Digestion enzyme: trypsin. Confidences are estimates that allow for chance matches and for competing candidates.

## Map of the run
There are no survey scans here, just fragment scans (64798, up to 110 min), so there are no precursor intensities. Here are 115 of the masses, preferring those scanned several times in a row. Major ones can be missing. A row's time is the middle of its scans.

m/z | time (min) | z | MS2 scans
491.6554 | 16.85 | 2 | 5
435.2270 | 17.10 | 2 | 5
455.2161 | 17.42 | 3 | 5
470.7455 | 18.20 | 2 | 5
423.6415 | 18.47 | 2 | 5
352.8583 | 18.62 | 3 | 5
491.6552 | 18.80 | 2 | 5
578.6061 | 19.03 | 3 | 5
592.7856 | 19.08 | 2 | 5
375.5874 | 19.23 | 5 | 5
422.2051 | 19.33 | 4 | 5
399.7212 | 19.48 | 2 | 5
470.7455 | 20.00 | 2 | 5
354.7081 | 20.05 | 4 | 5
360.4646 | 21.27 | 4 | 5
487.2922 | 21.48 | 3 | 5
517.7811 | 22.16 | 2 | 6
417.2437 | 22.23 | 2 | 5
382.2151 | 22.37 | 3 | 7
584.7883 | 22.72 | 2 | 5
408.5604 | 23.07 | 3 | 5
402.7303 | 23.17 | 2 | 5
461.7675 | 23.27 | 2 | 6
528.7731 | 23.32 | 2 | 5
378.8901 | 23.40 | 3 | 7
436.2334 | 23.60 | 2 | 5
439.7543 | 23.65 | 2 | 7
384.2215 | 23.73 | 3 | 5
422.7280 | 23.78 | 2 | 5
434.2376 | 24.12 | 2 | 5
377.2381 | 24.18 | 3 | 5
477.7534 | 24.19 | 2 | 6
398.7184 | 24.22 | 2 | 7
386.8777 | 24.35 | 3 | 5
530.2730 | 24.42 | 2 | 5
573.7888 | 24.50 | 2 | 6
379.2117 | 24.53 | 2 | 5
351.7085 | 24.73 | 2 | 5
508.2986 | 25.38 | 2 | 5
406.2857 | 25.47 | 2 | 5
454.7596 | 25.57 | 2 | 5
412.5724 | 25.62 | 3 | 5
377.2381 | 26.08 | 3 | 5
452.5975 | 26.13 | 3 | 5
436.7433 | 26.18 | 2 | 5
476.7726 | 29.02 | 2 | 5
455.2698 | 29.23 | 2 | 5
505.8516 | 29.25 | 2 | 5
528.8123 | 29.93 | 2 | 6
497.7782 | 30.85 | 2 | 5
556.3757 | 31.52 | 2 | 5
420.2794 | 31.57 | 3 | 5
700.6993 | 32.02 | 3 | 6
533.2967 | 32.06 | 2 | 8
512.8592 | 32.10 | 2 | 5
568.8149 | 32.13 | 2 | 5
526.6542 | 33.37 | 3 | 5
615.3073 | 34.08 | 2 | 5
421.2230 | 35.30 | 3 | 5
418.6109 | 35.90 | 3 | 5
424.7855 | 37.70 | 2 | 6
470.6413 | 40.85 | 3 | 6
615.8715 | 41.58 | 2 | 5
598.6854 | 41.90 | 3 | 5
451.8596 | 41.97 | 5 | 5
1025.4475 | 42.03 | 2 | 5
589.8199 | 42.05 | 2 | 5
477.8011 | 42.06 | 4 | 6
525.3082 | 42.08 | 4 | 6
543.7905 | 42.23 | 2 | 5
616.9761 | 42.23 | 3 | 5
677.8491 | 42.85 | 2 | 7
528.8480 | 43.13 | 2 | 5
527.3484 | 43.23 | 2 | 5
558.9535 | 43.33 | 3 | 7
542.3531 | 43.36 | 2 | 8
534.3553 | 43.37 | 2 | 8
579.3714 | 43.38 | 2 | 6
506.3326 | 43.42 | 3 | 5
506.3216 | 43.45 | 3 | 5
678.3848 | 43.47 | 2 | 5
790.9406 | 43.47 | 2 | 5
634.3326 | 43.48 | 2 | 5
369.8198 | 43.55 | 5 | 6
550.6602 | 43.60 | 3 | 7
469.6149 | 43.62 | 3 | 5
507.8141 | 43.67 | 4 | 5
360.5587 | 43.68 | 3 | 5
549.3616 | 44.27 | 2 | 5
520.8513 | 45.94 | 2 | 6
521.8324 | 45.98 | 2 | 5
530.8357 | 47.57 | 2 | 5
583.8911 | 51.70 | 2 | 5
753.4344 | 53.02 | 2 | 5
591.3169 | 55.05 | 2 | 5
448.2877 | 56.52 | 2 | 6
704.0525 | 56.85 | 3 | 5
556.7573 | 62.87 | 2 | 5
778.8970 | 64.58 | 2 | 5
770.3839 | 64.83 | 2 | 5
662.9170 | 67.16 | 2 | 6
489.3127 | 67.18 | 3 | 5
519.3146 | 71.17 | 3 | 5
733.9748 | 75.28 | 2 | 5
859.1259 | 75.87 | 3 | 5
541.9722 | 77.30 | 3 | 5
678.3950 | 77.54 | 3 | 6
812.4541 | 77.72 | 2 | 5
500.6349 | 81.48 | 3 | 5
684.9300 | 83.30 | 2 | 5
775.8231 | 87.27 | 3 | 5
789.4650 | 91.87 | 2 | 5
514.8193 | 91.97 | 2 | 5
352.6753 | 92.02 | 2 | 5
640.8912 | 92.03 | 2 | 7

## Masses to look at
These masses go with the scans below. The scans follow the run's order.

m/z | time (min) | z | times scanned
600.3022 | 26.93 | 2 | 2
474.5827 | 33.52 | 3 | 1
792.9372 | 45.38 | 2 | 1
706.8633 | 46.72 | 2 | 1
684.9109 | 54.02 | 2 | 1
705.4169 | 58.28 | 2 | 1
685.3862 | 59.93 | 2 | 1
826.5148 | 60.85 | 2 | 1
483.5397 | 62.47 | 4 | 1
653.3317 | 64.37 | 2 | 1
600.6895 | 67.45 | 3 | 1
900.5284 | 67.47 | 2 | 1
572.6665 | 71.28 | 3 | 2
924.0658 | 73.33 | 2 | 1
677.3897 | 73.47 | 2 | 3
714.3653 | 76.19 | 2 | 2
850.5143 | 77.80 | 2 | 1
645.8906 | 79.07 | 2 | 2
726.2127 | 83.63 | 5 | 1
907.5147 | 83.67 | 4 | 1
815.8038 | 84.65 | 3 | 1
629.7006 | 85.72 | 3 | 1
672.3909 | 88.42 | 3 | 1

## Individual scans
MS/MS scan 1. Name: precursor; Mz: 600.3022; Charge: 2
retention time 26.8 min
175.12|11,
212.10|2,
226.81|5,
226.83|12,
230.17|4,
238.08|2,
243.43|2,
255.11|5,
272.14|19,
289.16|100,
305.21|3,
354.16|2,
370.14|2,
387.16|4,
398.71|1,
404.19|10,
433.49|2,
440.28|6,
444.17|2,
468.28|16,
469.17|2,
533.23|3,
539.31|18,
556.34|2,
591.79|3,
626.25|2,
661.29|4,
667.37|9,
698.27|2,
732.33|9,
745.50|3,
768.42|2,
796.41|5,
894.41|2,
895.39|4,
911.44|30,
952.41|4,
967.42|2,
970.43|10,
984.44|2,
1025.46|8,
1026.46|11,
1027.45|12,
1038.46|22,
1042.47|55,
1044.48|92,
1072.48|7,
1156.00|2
Top hit: (tmtpro)-YAQEDNR
ID confidence: 0.99
Close rivals: n/a
Fragment ions:
175.12	y1
289.16	y2
404.19	y3
533.23	y4
661.29	y5
732.33	y6
468.28	b1
539.31	b2
667.37	b3
796.41	b4
911.44	b5
272.14	y2-NH3
387.16	y3-NH3
894.41	b5-NH3
440.28	a1
768.42	a4
591.79	p-NH3^2+
444.17	internal AQED
305.21	intact tag

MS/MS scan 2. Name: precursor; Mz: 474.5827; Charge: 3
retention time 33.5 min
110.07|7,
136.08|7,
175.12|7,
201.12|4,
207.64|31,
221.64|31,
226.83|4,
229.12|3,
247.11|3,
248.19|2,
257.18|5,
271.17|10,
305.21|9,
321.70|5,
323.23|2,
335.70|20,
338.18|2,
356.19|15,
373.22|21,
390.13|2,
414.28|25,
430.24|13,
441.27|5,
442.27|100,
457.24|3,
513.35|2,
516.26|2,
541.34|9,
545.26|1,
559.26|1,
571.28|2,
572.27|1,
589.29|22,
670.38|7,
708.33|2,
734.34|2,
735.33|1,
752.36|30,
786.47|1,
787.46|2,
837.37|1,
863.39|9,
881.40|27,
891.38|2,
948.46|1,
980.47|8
Top hit: (tmtpro)-HVEYDTPTR
ID confidence: 0.99
Close rivals: n/a
Fragment ions:
175.12	y1
373.22	y3
589.29	y5
752.36	y6
881.40	y7
980.47	y8
442.27	b1
221.64	b1^2+
541.34	b2
271.17	b2^2+
670.38	b3
335.70	b3^2+
356.19	y3-NH3
457.24	y4-NH3
571.28	y5-H2O
572.27	y5-NH3
734.34	y6-H2O
735.33	y6-NH3
863.39	y7-H2O
516.26	b6-H2O^2+
414.28	a1
513.35	a2
201.12	internal VE-CO
229.12	internal VE
110.07	immonium H
136.08	immonium Y
305.21	intact tag

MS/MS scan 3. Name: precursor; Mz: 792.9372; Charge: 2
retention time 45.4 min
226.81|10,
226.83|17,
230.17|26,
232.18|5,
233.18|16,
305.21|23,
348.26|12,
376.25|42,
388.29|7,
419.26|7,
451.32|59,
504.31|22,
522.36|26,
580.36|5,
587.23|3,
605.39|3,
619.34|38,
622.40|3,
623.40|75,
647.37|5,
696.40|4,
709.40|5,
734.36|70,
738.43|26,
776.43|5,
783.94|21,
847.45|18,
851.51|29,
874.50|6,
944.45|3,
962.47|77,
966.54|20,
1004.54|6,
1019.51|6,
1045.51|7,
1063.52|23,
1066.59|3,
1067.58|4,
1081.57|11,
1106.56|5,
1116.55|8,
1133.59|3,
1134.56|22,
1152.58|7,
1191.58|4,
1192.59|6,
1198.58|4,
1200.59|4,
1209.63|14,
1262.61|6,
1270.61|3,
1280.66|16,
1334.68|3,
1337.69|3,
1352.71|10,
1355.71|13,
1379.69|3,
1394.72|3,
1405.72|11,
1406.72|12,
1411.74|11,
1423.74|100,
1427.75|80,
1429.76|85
Top hit: (tmtpro)-AQDDLDTAK(tmtpro)
ID confidence: 0.99
Close rivals: n/a
Fragment ions:
451.32	y1
522.36	y2
623.40	y3
738.43	y4
851.51	y5
966.54	y6
1081.57	y7
1209.63	y8
376.25	b1
504.31	b2
619.34	b3
734.36	b4
847.45	b5
962.47	b6
1063.52	b7
1134.56	b8
605.39	y3-H2O
1192.59	y8-NH3
1045.51	b7-H2O
1116.55	b8-H2O
348.26	a1
1106.56	a8
783.94	p-H2O^2+
305.21	intact tag

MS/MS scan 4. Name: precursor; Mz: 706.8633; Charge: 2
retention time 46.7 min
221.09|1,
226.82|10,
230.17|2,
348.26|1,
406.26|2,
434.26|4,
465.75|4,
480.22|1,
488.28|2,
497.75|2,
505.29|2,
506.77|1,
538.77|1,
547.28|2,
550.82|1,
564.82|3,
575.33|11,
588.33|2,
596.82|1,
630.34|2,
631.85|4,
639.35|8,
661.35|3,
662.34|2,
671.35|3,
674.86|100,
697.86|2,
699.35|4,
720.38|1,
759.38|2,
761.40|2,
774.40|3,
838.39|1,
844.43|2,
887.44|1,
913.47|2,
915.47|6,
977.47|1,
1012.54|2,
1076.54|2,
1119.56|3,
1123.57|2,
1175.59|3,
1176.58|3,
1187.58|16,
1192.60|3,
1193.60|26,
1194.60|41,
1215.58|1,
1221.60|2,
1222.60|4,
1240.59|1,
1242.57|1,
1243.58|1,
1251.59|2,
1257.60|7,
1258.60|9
Top hit: (tmtpro)-EAM(ox)ADRVVMA
ID confidence: 0.90
Close rivals: n/a
Fragment ions:
221.09	y2
575.33	y5
761.40	y7
434.26	b1
505.29	b2
838.39	b5
497.75	b6^2+
547.28	b7^2+
596.82	b8^2+
662.34	b9^2+
844.43	y8-CH4SO
915.47	y9-CH4SO
588.33	b3-CH4SO
774.40	b5-CH4SO
977.47	b6-NH3
1076.54	b7-NH3
538.77	b7-NH3^2+
406.26	a1
674.86	p-CH4SO^2+
697.86	p-H2O^2+

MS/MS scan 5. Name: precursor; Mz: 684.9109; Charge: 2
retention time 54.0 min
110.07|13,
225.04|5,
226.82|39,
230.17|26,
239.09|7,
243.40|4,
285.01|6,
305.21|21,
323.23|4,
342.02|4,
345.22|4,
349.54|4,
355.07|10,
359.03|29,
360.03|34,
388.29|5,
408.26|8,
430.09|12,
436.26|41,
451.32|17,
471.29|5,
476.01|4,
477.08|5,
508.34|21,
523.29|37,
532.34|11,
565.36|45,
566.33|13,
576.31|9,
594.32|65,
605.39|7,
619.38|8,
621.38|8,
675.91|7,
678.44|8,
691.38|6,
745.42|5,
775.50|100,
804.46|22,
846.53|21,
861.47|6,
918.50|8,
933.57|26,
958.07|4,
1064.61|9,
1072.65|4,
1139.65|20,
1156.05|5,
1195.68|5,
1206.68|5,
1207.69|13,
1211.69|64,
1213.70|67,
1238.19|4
Top hit: (tmtpro)-MSAPIGGK(tmtpro)
ID confidence: 0.99
Close rivals: n/a
Fragment ions:
451.32	y1
508.34	y2
565.36	y3
678.44	y4
775.50	y5
846.53	y6
933.57	y7
436.26	b1
523.29	b2
594.32	b3
691.38	b4
804.46	b5
861.47	b6
918.50	b7
576.31	b3-H2O
408.26	a1
566.33	a3
675.91	p-H2O^2+
305.21	intact tag

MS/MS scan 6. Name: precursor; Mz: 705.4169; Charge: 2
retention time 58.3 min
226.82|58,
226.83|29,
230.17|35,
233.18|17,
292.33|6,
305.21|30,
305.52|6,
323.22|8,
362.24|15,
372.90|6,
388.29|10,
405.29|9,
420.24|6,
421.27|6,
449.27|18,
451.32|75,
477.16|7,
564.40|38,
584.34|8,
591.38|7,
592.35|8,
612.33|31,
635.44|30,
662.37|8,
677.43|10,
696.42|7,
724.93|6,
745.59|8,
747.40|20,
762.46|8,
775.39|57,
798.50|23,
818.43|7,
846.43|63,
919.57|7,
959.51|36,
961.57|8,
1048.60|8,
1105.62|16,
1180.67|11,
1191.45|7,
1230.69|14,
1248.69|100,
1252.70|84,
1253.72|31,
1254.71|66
Top hit: (tmtpro)-GSYYALK(tmtpro)
ID confidence: 0.99
Close rivals: n/a
Fragment ions:
451.32	y1
564.40	y2
635.44	y3
798.50	y4
961.57	y5
1048.60	y6
362.24	b1
449.27	b2
612.33	b3
775.39	b4
846.43	b5
959.51	b6
421.27	a2
584.34	a3
747.40	a4
818.43	a5
696.42	p-H2O^2+
305.21	intact tag

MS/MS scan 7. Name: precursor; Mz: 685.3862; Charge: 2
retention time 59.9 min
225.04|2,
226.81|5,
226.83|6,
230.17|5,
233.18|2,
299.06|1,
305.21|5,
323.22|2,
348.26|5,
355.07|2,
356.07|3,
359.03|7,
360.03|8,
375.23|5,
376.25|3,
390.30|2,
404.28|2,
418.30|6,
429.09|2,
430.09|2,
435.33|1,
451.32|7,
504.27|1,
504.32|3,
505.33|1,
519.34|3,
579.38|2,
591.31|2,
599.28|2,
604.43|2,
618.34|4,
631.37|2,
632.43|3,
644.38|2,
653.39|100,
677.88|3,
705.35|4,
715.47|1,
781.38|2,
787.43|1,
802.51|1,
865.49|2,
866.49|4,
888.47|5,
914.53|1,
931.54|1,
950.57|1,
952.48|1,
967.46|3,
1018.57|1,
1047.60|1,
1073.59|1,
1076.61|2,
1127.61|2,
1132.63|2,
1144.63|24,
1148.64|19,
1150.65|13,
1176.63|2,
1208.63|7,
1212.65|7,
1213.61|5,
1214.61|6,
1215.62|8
Top hit: (tmtpro)-LTLM(ox)SESLR
ID confidence: 0.90
Close rivals: n/a
Fragment ions:
375.23	y3
504.27	y4
591.31	y5
952.48	y8
418.30	b1
519.34	b2
632.43	b3
866.49	b5
787.43	y7-CH4SO
888.47	y8-CH4SO
715.47	b4-CH4SO
931.54	b6-CH4SO
1018.57	b7-CH4SO
390.30	a1
604.43	a3
653.39	p-CH4SO^2+
305.21	intact tag

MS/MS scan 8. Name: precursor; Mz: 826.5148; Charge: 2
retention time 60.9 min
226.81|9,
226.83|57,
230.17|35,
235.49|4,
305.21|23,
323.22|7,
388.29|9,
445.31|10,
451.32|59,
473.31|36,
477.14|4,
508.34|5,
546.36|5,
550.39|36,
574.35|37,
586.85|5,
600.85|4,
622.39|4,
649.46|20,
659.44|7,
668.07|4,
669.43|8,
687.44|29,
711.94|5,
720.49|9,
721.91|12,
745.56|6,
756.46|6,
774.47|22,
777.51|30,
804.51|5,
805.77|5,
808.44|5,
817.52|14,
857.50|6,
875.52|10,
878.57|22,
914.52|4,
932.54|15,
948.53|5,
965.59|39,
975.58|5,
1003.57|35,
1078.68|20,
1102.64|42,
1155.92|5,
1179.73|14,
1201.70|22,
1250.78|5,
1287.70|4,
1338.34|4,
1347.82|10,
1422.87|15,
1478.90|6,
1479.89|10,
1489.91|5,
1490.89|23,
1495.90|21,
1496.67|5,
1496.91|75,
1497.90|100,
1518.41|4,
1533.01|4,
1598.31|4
Top hit: (tmtpro)-PATLSTGAVVK(tmtpro)
ID confidence: 0.99
Close rivals: n/a
Fragment ions:
451.32	y1
550.39	y2
649.46	y3
720.49	y4
777.51	y5
878.57	y6
965.59	y7
1078.68	y8
1179.73	y9
1250.78	y10
473.31	b2
574.35	b3
687.44	b4
774.47	b5
875.52	b6
932.54	b7
1003.57	b8
1102.64	b9
1201.70	b10
669.43	b4-H2O
756.46	b5-H2O
857.50	b6-H2O
914.52	b7-H2O
445.31	a2
546.36	a3
659.44	a4
975.58	a8
817.52	p-H2O^2+
305.21	intact tag

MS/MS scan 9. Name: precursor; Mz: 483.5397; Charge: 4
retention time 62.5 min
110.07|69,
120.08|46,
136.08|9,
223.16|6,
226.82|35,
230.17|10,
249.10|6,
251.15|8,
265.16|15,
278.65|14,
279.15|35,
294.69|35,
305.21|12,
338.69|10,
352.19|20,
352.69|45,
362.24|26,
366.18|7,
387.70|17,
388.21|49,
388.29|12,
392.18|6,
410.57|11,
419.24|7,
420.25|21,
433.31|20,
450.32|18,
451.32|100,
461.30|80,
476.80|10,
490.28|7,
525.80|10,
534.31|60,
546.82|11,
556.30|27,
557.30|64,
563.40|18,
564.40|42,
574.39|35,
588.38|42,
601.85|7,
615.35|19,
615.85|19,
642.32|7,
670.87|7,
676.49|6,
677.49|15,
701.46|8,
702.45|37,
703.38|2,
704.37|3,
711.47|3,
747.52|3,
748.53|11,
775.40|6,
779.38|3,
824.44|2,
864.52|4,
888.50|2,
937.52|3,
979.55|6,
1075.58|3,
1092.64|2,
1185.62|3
Top hit: (tmtpro)-GVIQHLDYLHK(tmtpro)
ID confidence: 0.99
Close rivals: n/a
Fragment ions:
451.32	y1
588.38	y2
294.69	y2^2+
701.46	y3
864.52	y4
979.55	y5
490.28	y5^2+
1092.64	y6
546.82	y6^2+
615.35	y7^2+
410.57	y7^3+
362.24	b1
461.30	b2
574.39	b3
702.45	b4
476.80	b6^2+
534.31	b7^2+
615.85	b8^2+
670.87	y8-NH3^2+
525.80	b7-NH3^2+
433.31	a2
223.16	internal HL-CO
251.15	internal HL
366.18	internal HLD
392.18	internal LDY
110.07	immonium H
136.08	immonium Y
305.21	intact tag

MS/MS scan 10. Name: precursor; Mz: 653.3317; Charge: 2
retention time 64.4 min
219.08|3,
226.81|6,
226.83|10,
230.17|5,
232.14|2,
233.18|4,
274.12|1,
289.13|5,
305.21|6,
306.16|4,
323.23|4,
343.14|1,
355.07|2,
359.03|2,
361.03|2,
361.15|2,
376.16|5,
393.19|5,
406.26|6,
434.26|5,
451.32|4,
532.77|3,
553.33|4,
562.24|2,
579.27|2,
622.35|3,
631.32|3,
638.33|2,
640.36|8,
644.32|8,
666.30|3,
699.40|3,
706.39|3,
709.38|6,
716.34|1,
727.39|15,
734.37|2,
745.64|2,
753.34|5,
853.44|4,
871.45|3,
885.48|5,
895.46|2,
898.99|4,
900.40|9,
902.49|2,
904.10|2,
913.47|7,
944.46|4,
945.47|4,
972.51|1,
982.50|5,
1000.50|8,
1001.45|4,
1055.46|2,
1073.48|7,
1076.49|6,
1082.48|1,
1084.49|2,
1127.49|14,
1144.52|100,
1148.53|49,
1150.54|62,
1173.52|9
Top hit: (tmtpro)-TFSSWSMR
ID confidence: 0.99
Close rivals: n/a
Fragment ions:
306.16	y2
393.19	y3
579.27	y4
666.30	y5
753.34	y6
900.40	y7
406.26	b1
553.33	b2
640.36	b3
727.39	b4
913.47	b5
1000.50	b6
289.13	y2-NH3
376.16	y3-NH3
562.24	y4-NH3
622.35	b3-H2O
709.38	b4-H2O
895.46	b5-H2O
982.50	b6-H2O
699.40	a4
885.48	a5
972.51	a6
644.32	p-H2O^2+
343.14	internal SSW-H2O
361.15	internal SSW
305.21	intact tag

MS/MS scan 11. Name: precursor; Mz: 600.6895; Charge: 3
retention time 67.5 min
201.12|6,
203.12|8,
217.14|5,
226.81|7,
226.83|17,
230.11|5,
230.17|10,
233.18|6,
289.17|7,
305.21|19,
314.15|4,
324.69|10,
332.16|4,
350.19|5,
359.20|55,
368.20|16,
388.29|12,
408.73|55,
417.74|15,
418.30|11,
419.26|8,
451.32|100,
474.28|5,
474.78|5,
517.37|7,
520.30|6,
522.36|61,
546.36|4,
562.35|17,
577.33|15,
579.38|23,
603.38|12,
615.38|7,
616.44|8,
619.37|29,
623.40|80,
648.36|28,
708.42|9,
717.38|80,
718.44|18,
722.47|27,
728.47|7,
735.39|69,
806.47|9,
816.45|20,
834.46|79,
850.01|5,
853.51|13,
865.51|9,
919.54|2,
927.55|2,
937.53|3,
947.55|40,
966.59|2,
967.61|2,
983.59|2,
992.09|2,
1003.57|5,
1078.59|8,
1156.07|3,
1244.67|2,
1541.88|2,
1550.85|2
Top hit: (tmtpro)-NTGASVLMVTAK(tmtpro)
ID confidence: 0.99
Close rivals: n/a
Fragment ions:
451.32	y1
522.36	y2
623.40	y3
722.47	y4
853.51	y5
966.59	y6
419.26	b1
520.30	b2
577.33	b3
648.36	b4
735.39	b5
834.46	b6
947.55	b7
1078.59	b8
717.38	b5-H2O
816.45	b6-H2O
806.47	a6
201.12	internal VT
230.11	internal TGA
314.15	internal MVT-H2O
332.16	internal MVT
305.21	intact tag
967.61	y6 iso1

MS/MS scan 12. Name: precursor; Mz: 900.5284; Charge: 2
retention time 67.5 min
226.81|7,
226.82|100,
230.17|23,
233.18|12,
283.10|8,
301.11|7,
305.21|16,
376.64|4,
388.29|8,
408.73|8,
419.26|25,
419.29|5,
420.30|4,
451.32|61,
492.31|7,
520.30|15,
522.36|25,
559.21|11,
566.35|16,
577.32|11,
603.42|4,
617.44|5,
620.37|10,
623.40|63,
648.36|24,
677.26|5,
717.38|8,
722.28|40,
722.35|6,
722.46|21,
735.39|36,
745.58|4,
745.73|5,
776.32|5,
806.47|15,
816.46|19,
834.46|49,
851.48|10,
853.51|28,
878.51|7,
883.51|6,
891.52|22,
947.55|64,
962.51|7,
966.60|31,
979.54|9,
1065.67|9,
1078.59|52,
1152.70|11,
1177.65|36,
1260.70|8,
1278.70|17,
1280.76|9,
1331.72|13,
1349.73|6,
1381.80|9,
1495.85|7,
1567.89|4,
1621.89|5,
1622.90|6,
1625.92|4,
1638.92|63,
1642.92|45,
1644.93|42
Same neutral mass as scan 11, in a different charge state and at about the same time. The peaks in common include that scan's b6, b7, b8, y1, y2, y3, y5 and y6.
Top hit: (tmtpro)-NTGASVLMVTAK(tmtpro)
ID confidence: 0.99
Close rivals: n/a
Fragment ions:
451.32	y1
522.36	y2
623.40	y3
853.51	y5
966.60	y6
1065.67	y7
1152.70	y8
1280.76	y10
1381.80	y11
419.26	b1
520.30	b2
577.32	b3
648.36	b4
735.39	b5
834.46	b6
947.55	b7
1078.59	b8
1177.65	b9
1278.70	b10
1349.73	b11
717.38	b5-H2O
816.46	b6-H2O
1260.70	b10-H2O
1331.72	b11-H2O
492.31	a2
620.37	a4
806.47	a6
891.52	p-H2O^2+
305.21	intact tag

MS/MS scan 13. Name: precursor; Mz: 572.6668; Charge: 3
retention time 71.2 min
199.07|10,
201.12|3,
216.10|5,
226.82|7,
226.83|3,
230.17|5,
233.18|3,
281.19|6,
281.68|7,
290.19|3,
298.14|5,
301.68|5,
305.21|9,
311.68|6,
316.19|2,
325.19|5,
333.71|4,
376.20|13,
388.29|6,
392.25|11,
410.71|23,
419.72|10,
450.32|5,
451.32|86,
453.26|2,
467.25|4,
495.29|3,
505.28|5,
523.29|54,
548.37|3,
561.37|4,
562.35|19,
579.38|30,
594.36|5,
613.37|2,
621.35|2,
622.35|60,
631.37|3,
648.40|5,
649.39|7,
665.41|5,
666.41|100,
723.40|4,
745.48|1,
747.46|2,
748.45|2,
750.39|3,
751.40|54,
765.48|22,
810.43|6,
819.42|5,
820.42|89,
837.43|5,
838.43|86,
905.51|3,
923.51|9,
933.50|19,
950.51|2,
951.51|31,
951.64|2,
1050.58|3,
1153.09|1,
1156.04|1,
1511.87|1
Top hit: (tmtpro)-SMVESLVSQK(tmtpro)
ID confidence: 0.99
Close rivals: n/a
Fragment ions:
451.32	y1
579.38	y2
290.19	y2^2+
666.41	y3
333.71	y3^2+
765.48	y4
392.25	b1
523.29	b2
622.35	b3
751.40	b4
838.43	b5
951.51	b6
1050.58	b7
561.37	y2-H2O
562.35	y2-NH3
281.68	y2-NH3^2+
648.40	y3-H2O
649.39	y3-NH3
325.19	y3-NH3^2+
747.46	y4-H2O
748.45	y4-NH3
505.28	b2-H2O
820.42	b5-H2O
933.50	b6-H2O
495.29	a2
594.36	a3
723.40	a4
810.43	a5
923.51	a6
201.12	internal SL
216.10	internal SQ
305.21	intact tag

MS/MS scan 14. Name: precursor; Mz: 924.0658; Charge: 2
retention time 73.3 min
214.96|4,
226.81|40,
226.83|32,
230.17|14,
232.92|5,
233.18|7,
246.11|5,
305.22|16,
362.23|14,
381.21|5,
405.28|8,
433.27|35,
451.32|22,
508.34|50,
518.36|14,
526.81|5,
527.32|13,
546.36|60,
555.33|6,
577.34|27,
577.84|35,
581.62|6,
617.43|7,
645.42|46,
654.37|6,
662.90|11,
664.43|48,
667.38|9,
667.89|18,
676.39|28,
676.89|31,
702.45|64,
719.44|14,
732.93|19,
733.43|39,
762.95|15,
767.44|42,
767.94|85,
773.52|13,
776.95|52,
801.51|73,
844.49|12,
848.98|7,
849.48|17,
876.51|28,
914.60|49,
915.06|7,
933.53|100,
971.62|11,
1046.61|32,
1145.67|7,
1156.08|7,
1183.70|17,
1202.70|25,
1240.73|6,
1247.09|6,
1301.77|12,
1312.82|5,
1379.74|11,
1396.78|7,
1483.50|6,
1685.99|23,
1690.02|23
Top hit: (tmtpro)-GAIVGVIGPN(deam)GVGK(tmtpro)
ID confidence: 0.99
Close rivals: n/a
Fragment ions:
451.32	y1
508.34	y2
664.43	y4
876.51	y6
933.53	y7
1046.61	y8
1145.67	y9
1202.70	y10
1301.77	y11
362.23	b1
433.27	b2
546.36	b3
645.42	b4
702.45	b5
801.51	b6
914.60	b7
971.62	b8
1183.70	b10
1240.73	b11
405.28	a2
518.36	a3
617.43	a4
773.52	a6
915.06	p-H2O^2+
305.22	intact tag

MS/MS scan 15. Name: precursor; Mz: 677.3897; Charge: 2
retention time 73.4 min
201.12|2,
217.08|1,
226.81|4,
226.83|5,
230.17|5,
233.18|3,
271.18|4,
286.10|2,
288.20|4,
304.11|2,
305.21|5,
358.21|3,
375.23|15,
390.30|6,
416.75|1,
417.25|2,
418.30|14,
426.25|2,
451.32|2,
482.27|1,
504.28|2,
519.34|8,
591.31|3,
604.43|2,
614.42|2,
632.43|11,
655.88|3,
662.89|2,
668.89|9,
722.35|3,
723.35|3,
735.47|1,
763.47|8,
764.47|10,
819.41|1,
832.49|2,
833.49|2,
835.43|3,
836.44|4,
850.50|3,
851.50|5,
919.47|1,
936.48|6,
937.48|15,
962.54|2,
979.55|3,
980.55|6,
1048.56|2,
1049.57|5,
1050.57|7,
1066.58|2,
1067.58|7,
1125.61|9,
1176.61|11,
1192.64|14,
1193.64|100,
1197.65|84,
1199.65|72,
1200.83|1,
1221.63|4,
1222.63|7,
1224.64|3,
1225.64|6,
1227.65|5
Compared with scan 7, the neutral mass is about 15.99 Da lighter. The peaks in common include that scan's b1, b2, b3, y3, y4 and y5. Moved by the same mass: that scan's b5 to 850.50, y8 to 936.48.
Top hit: (tmtpro)-LTLMSESLR
ID confidence: 0.99
Close rivals: n/a
Fragment ions:
288.20	y2
375.23	y3
504.28	y4
591.31	y5
722.35	y6
835.43	y7
936.48	y8
418.30	b1
519.34	b2
632.43	b3
763.47	b4
850.50	b5
979.55	b6
1066.58	b7
271.18	y2-NH3
358.21	y3-NH3
614.42	b3-H2O
832.49	b5-H2O
1048.56	b7-H2O
390.30	a1
604.43	a3
735.47	a4
286.10	internal SES-H2O
304.11	internal SES
305.21	intact tag

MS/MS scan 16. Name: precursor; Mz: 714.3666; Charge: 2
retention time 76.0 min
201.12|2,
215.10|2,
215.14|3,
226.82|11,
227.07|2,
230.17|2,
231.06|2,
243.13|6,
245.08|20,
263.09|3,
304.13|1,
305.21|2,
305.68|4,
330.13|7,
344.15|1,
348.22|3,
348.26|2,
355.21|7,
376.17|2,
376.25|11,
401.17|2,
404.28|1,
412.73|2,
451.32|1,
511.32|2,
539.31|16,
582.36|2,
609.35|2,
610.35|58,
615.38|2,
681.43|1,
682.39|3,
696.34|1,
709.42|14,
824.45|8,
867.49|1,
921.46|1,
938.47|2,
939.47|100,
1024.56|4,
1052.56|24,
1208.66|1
Top hit: (tmtpro)-AYAVDDLIED
ID confidence: 0.99
Close rivals: n/a
Fragment ions:
263.09	y2
376.17	y3
376.25	b1
539.31	b2
610.35	b3
709.42	b4
824.45	b5
939.47	b6
1052.56	b7
245.08	y2-H2O
921.46	b6-H2O
348.26	a1
511.32	a2
582.36	a3
681.43	a4
1024.56	a7
215.10	internal VD
215.14	internal IE-CO
231.06	internal DD
243.13	internal IE
330.13	internal VDD
344.15	internal DDL
401.17	internal AVDD
305.21	intact tag

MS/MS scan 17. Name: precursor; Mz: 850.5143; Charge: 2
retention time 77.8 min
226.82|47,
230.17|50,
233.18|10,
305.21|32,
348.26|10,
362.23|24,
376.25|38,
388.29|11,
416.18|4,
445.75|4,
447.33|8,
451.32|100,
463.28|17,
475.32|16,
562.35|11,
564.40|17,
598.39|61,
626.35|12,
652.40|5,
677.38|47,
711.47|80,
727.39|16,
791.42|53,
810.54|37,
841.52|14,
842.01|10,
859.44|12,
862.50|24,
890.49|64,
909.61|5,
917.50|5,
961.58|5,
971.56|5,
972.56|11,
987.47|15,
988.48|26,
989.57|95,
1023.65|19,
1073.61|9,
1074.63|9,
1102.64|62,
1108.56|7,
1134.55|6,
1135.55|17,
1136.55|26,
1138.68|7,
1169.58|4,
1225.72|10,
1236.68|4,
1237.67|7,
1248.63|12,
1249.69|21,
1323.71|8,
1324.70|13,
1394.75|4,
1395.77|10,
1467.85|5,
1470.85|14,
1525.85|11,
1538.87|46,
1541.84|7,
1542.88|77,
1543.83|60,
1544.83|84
Top hit: (tmtpro)-GLSDNVVIFK(tmtpro)
ID confidence: 0.99
Close rivals: n/a
Fragment ions:
451.32	y1
598.39	y2
711.47	y3
810.54	y4
909.61	y5
1023.65	y6
1138.68	y7
1225.72	y8
362.23	b1
475.32	b2
562.35	b3
677.38	b4
791.42	b5
890.49	b6
1102.64	b8
447.33	a2
862.50	a6
841.52	p-H2O^2+
842.01	p-NH3^2+
416.18	internal SDNV
305.21	intact tag
Further peaks fit a co-eluting peptide: (tmtpro)-ASYTMEFLK(tmtpro) (2+), giving b2 463.28, y2 564.40, b3 626.35, b4 727.39, y5 971.56, b6 987.47, b7 1134.55

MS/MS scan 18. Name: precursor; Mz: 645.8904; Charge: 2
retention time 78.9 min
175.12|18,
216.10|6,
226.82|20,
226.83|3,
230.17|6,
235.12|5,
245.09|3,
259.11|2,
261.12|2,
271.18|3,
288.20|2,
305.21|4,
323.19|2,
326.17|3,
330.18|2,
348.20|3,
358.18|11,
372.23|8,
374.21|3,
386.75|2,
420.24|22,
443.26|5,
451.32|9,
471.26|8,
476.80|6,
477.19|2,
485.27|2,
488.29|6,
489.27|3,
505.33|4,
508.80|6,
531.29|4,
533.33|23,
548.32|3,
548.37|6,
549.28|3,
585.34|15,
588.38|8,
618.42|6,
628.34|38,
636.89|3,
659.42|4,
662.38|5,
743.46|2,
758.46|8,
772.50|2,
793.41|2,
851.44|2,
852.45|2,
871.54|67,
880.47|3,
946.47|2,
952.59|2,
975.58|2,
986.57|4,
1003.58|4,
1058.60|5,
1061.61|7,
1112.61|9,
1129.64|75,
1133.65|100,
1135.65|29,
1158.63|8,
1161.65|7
Top hit: (tmtpro)-DLLPPYLR
ID confidence: 0.99
Close rivals: n/a
Fragment ions:
175.12	y1
288.20	y2
548.32	y4
323.19	y5^2+
758.46	y6
871.54	y7
420.24	b1
533.33	b2
743.46	b4
1003.58	b6
271.18	y2-NH3
531.29	y4-NH3
628.34	y5-NH3
505.33	a2
618.42	a3
975.58	a6
636.89	p-H2O^2+
358.18	internal PPY
374.21	internal PYL
471.26	internal LPPY
305.21	intact tag

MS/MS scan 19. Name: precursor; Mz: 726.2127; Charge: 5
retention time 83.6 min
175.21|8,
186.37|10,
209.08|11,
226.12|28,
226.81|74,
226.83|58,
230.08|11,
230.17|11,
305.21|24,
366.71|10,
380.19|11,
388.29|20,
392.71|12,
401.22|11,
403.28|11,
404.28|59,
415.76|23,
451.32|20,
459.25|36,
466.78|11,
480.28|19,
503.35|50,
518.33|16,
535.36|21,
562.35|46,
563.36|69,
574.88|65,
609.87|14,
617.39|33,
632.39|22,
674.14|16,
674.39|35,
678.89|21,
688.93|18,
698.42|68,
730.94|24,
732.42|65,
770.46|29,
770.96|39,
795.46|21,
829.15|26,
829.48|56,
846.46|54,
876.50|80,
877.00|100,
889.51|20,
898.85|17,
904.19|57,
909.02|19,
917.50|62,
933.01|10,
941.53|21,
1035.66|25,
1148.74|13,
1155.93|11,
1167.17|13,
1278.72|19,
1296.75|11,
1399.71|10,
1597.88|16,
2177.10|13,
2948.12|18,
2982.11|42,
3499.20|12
Top hit: (tmtpro)-VVNDNAPQTAK(tmtpro)EPDYLDIPAFLRK(tmtpro)
ID confidence: 0.99
Close rivals: n/a
Fragment ions:
451.32	y1
1035.66	y6
518.33	y6^2+
1148.74	y7
574.88	y7^2+
632.39	y8^2+
688.93	y9^2+
770.46	y10^2+
876.50	y12^2+
795.46	y15^3+
829.15	y16^3+
904.19	y18^3+
404.28	b1
503.35	b2
617.39	b3
732.42	b4
846.46	b5
917.50	b6
889.51	a6
305.21	intact tag
770.96	y10^2+ iso1
829.48	y16^3+ iso1
877.00	y12^2+ iso1

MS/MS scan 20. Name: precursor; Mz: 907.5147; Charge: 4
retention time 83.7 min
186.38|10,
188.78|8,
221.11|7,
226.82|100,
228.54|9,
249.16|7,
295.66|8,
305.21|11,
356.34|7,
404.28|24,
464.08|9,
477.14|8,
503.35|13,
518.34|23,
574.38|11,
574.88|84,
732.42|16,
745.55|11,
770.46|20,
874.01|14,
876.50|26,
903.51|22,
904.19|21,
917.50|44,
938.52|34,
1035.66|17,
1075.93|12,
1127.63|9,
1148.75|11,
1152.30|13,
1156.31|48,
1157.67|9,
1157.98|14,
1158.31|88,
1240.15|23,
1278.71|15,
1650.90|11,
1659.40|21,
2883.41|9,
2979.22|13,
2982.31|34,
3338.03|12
The same neutral mass as scan 19, in a different charge state and at about the same time. Recurring here: scan 19's b6, y6, y6^2+, y7, y7^2+, y10^2+, y12^2+ and y18^3+.
Top hit: (tmtpro)-VVNDNAPQTAK(tmtpro)EPDYLDIPAFLRK(tmtpro)
ID confidence: 0.90
Close rivals: n/a
Fragment ions:
1035.66	y6
518.34	y6^2+
1148.75	y7
574.88	y7^2+
770.46	y10^2+
876.50	y12^2+
904.19	y18^3+
404.28	b1
503.35	b2
732.42	b4
917.50	b6
874.01	b11^2+
938.52	b12^2+
1240.15	b17^2+
305.21	intact tag

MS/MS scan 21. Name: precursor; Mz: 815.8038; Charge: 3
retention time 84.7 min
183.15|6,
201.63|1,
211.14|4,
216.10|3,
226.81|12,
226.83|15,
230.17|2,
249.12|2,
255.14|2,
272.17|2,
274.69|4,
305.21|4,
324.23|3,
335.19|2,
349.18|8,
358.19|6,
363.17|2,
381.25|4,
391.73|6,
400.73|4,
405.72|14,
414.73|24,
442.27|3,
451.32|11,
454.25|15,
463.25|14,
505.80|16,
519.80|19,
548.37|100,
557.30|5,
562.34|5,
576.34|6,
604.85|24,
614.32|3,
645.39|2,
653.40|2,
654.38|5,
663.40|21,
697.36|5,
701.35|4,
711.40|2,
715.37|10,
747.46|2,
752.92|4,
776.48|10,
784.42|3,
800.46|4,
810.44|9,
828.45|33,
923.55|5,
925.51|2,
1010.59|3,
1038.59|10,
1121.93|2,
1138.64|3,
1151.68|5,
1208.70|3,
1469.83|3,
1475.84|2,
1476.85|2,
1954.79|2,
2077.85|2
Top hit: (tmtpro)-HDGTLPIIGVNTFIDPK(tmtpro)
ID confidence: 0.99
Close rivals: n/a
Fragment ions:
451.32	y1
548.37	y2
274.69	y2^2+
663.40	y3
776.48	y4
923.55	y5
1138.64	y7
442.27	b1
557.30	b2
614.32	b3
715.37	b4
358.19	b4^2+
828.45	b5
414.73	b5^2+
925.51	b6
463.25	b6^2+
1038.59	b7
519.80	b7^2+
1151.68	b8
576.34	b8^2+
1208.70	b9
604.85	b9^2+
654.38	b10^2+
711.40	b11^2+
645.39	y3-H2O
697.36	b4-H2O
349.18	b4-H2O^2+
810.44	b5-H2O
405.72	b5-H2O^2+
454.25	b6-H2O^2+
752.92	b12-H2O^2+
800.46	a5
1010.59	a7
183.15	internal LP-CO
211.14	internal LP
216.10	internal NT
249.12	internal TF
324.23	internal LPI
363.17	internal NTF
381.25	internal PIIG
305.21	intact tag

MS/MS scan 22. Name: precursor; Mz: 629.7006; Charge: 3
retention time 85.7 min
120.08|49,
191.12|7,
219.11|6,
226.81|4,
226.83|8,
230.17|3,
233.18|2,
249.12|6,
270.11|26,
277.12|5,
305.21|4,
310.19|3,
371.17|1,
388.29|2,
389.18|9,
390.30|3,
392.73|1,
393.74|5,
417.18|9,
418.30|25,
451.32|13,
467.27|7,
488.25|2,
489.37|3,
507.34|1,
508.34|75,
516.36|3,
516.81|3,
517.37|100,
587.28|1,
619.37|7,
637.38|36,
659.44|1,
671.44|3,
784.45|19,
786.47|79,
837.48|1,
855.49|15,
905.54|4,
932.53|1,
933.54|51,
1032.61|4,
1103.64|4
Top hit: (tmtpro)-LVPGDFVAFEGK(tmtpro)
ID confidence: 0.99
Close rivals: n/a
Fragment ions:
451.32	y1
508.34	y2
637.38	y3
784.45	y4
392.73	y4^2+
855.49	y5
418.30	b1
517.37	b2
671.44	b4
786.47	b5
933.54	b6
1032.61	b7
1103.64	b8
619.37	y3-H2O
310.19	y3-H2O^2+
837.48	y5-H2O
390.30	a1
489.37	a2
905.54	a6
191.12	internal AF-CO
219.11	internal AF
249.12	internal FE-CO
270.11	internal PGD
277.12	internal FE
417.18	internal PGDF
587.28	internal PGDFVA
120.08	immonium F
305.21	intact tag

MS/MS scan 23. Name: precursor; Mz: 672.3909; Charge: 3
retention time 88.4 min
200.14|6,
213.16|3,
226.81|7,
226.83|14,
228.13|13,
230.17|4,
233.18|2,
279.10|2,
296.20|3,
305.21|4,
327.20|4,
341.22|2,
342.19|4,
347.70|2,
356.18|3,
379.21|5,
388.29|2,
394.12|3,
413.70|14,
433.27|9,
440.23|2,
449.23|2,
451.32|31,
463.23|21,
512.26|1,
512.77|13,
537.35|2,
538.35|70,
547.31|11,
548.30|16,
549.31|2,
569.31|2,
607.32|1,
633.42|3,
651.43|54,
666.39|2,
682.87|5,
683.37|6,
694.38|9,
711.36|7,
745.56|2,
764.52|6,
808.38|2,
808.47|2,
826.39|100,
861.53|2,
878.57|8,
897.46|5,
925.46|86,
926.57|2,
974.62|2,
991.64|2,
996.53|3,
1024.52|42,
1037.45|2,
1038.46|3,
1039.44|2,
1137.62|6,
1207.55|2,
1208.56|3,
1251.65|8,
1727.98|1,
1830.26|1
Top hit: (tmtpro)-QDYDVVLNILSK(tmtpro)
ID confidence: 0.99
Close rivals: n/a
Fragment ions:
451.32	y1
538.35	y2
651.43	y3
764.52	y4
878.57	y5
991.64	y6
433.27	b1
548.30	b2
711.36	b3
826.39	b4
925.46	b5
1024.52	b6
1251.65	b8
633.42	y3-H2O
861.53	y5-NH3
974.62	y6-NH3
537.35	y7-NH3^2+
808.38	b4-H2O
683.37	a3
897.46	a5
996.53	a6
666.39	p-H2O^3+
200.14	internal LN-CO
213.16	internal VL
228.13	internal LN
279.10	internal DY
327.20	internal VLN
341.22	internal LNI
394.12	internal DYD
305.21	intact tag

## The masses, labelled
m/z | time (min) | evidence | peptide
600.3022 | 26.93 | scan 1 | (tmtpro)-YAQEDNR
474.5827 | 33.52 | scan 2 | (tmtpro)-HVEYDTPTR
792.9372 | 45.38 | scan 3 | (tmtpro)-AQDDLDTAK(tmtpro)
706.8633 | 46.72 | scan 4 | (tmtpro)-EAM(ox)ADRVVMA
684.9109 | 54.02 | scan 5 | (tmtpro)-MSAPIGGK(tmtpro)
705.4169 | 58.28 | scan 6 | (tmtpro)-GSYYALK(tmtpro)
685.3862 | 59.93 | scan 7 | (tmtpro)-LTLM(ox)SESLR
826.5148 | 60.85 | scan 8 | (tmtpro)-PATLSTGAVVK(tmtpro)
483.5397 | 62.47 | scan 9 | (tmtpro)-GVIQHLDYLHK(tmtpro)
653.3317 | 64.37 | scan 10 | (tmtpro)-TFSSWSMR
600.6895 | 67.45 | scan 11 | (tmtpro)-NTGASVLMVTAK(tmtpro)
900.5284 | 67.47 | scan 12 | (tmtpro)-NTGASVLMVTAK(tmtpro)
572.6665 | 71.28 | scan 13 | (tmtpro)-SMVESLVSQK(tmtpro)
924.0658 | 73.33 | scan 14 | (tmtpro)-GAIVGVIGPN(deam)GVGK(tmtpro)
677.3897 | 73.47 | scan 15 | (tmtpro)-LTLMSESLR
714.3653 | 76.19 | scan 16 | (tmtpro)-AYAVDDLIED
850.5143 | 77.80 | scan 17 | (tmtpro)-GLSDNVVIFK(tmtpro)
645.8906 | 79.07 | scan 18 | (tmtpro)-DLLPPYLR
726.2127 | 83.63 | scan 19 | (tmtpro)-VVNDNAPQTAK(tmtpro)EPDYLDIPAFLRK(tmtpro)
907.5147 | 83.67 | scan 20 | (tmtpro)-VVNDNAPQTAK(tmtpro)EPDYLDIPAFLRK(tmtpro)
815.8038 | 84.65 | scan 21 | (tmtpro)-HDGTLPIIGVNTFIDPK(tmtpro)
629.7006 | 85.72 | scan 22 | (tmtpro)-LVPGDFVAFEGK(tmtpro)
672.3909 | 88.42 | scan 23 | (tmtpro)-QDYDVVLNILSK(tmtpro)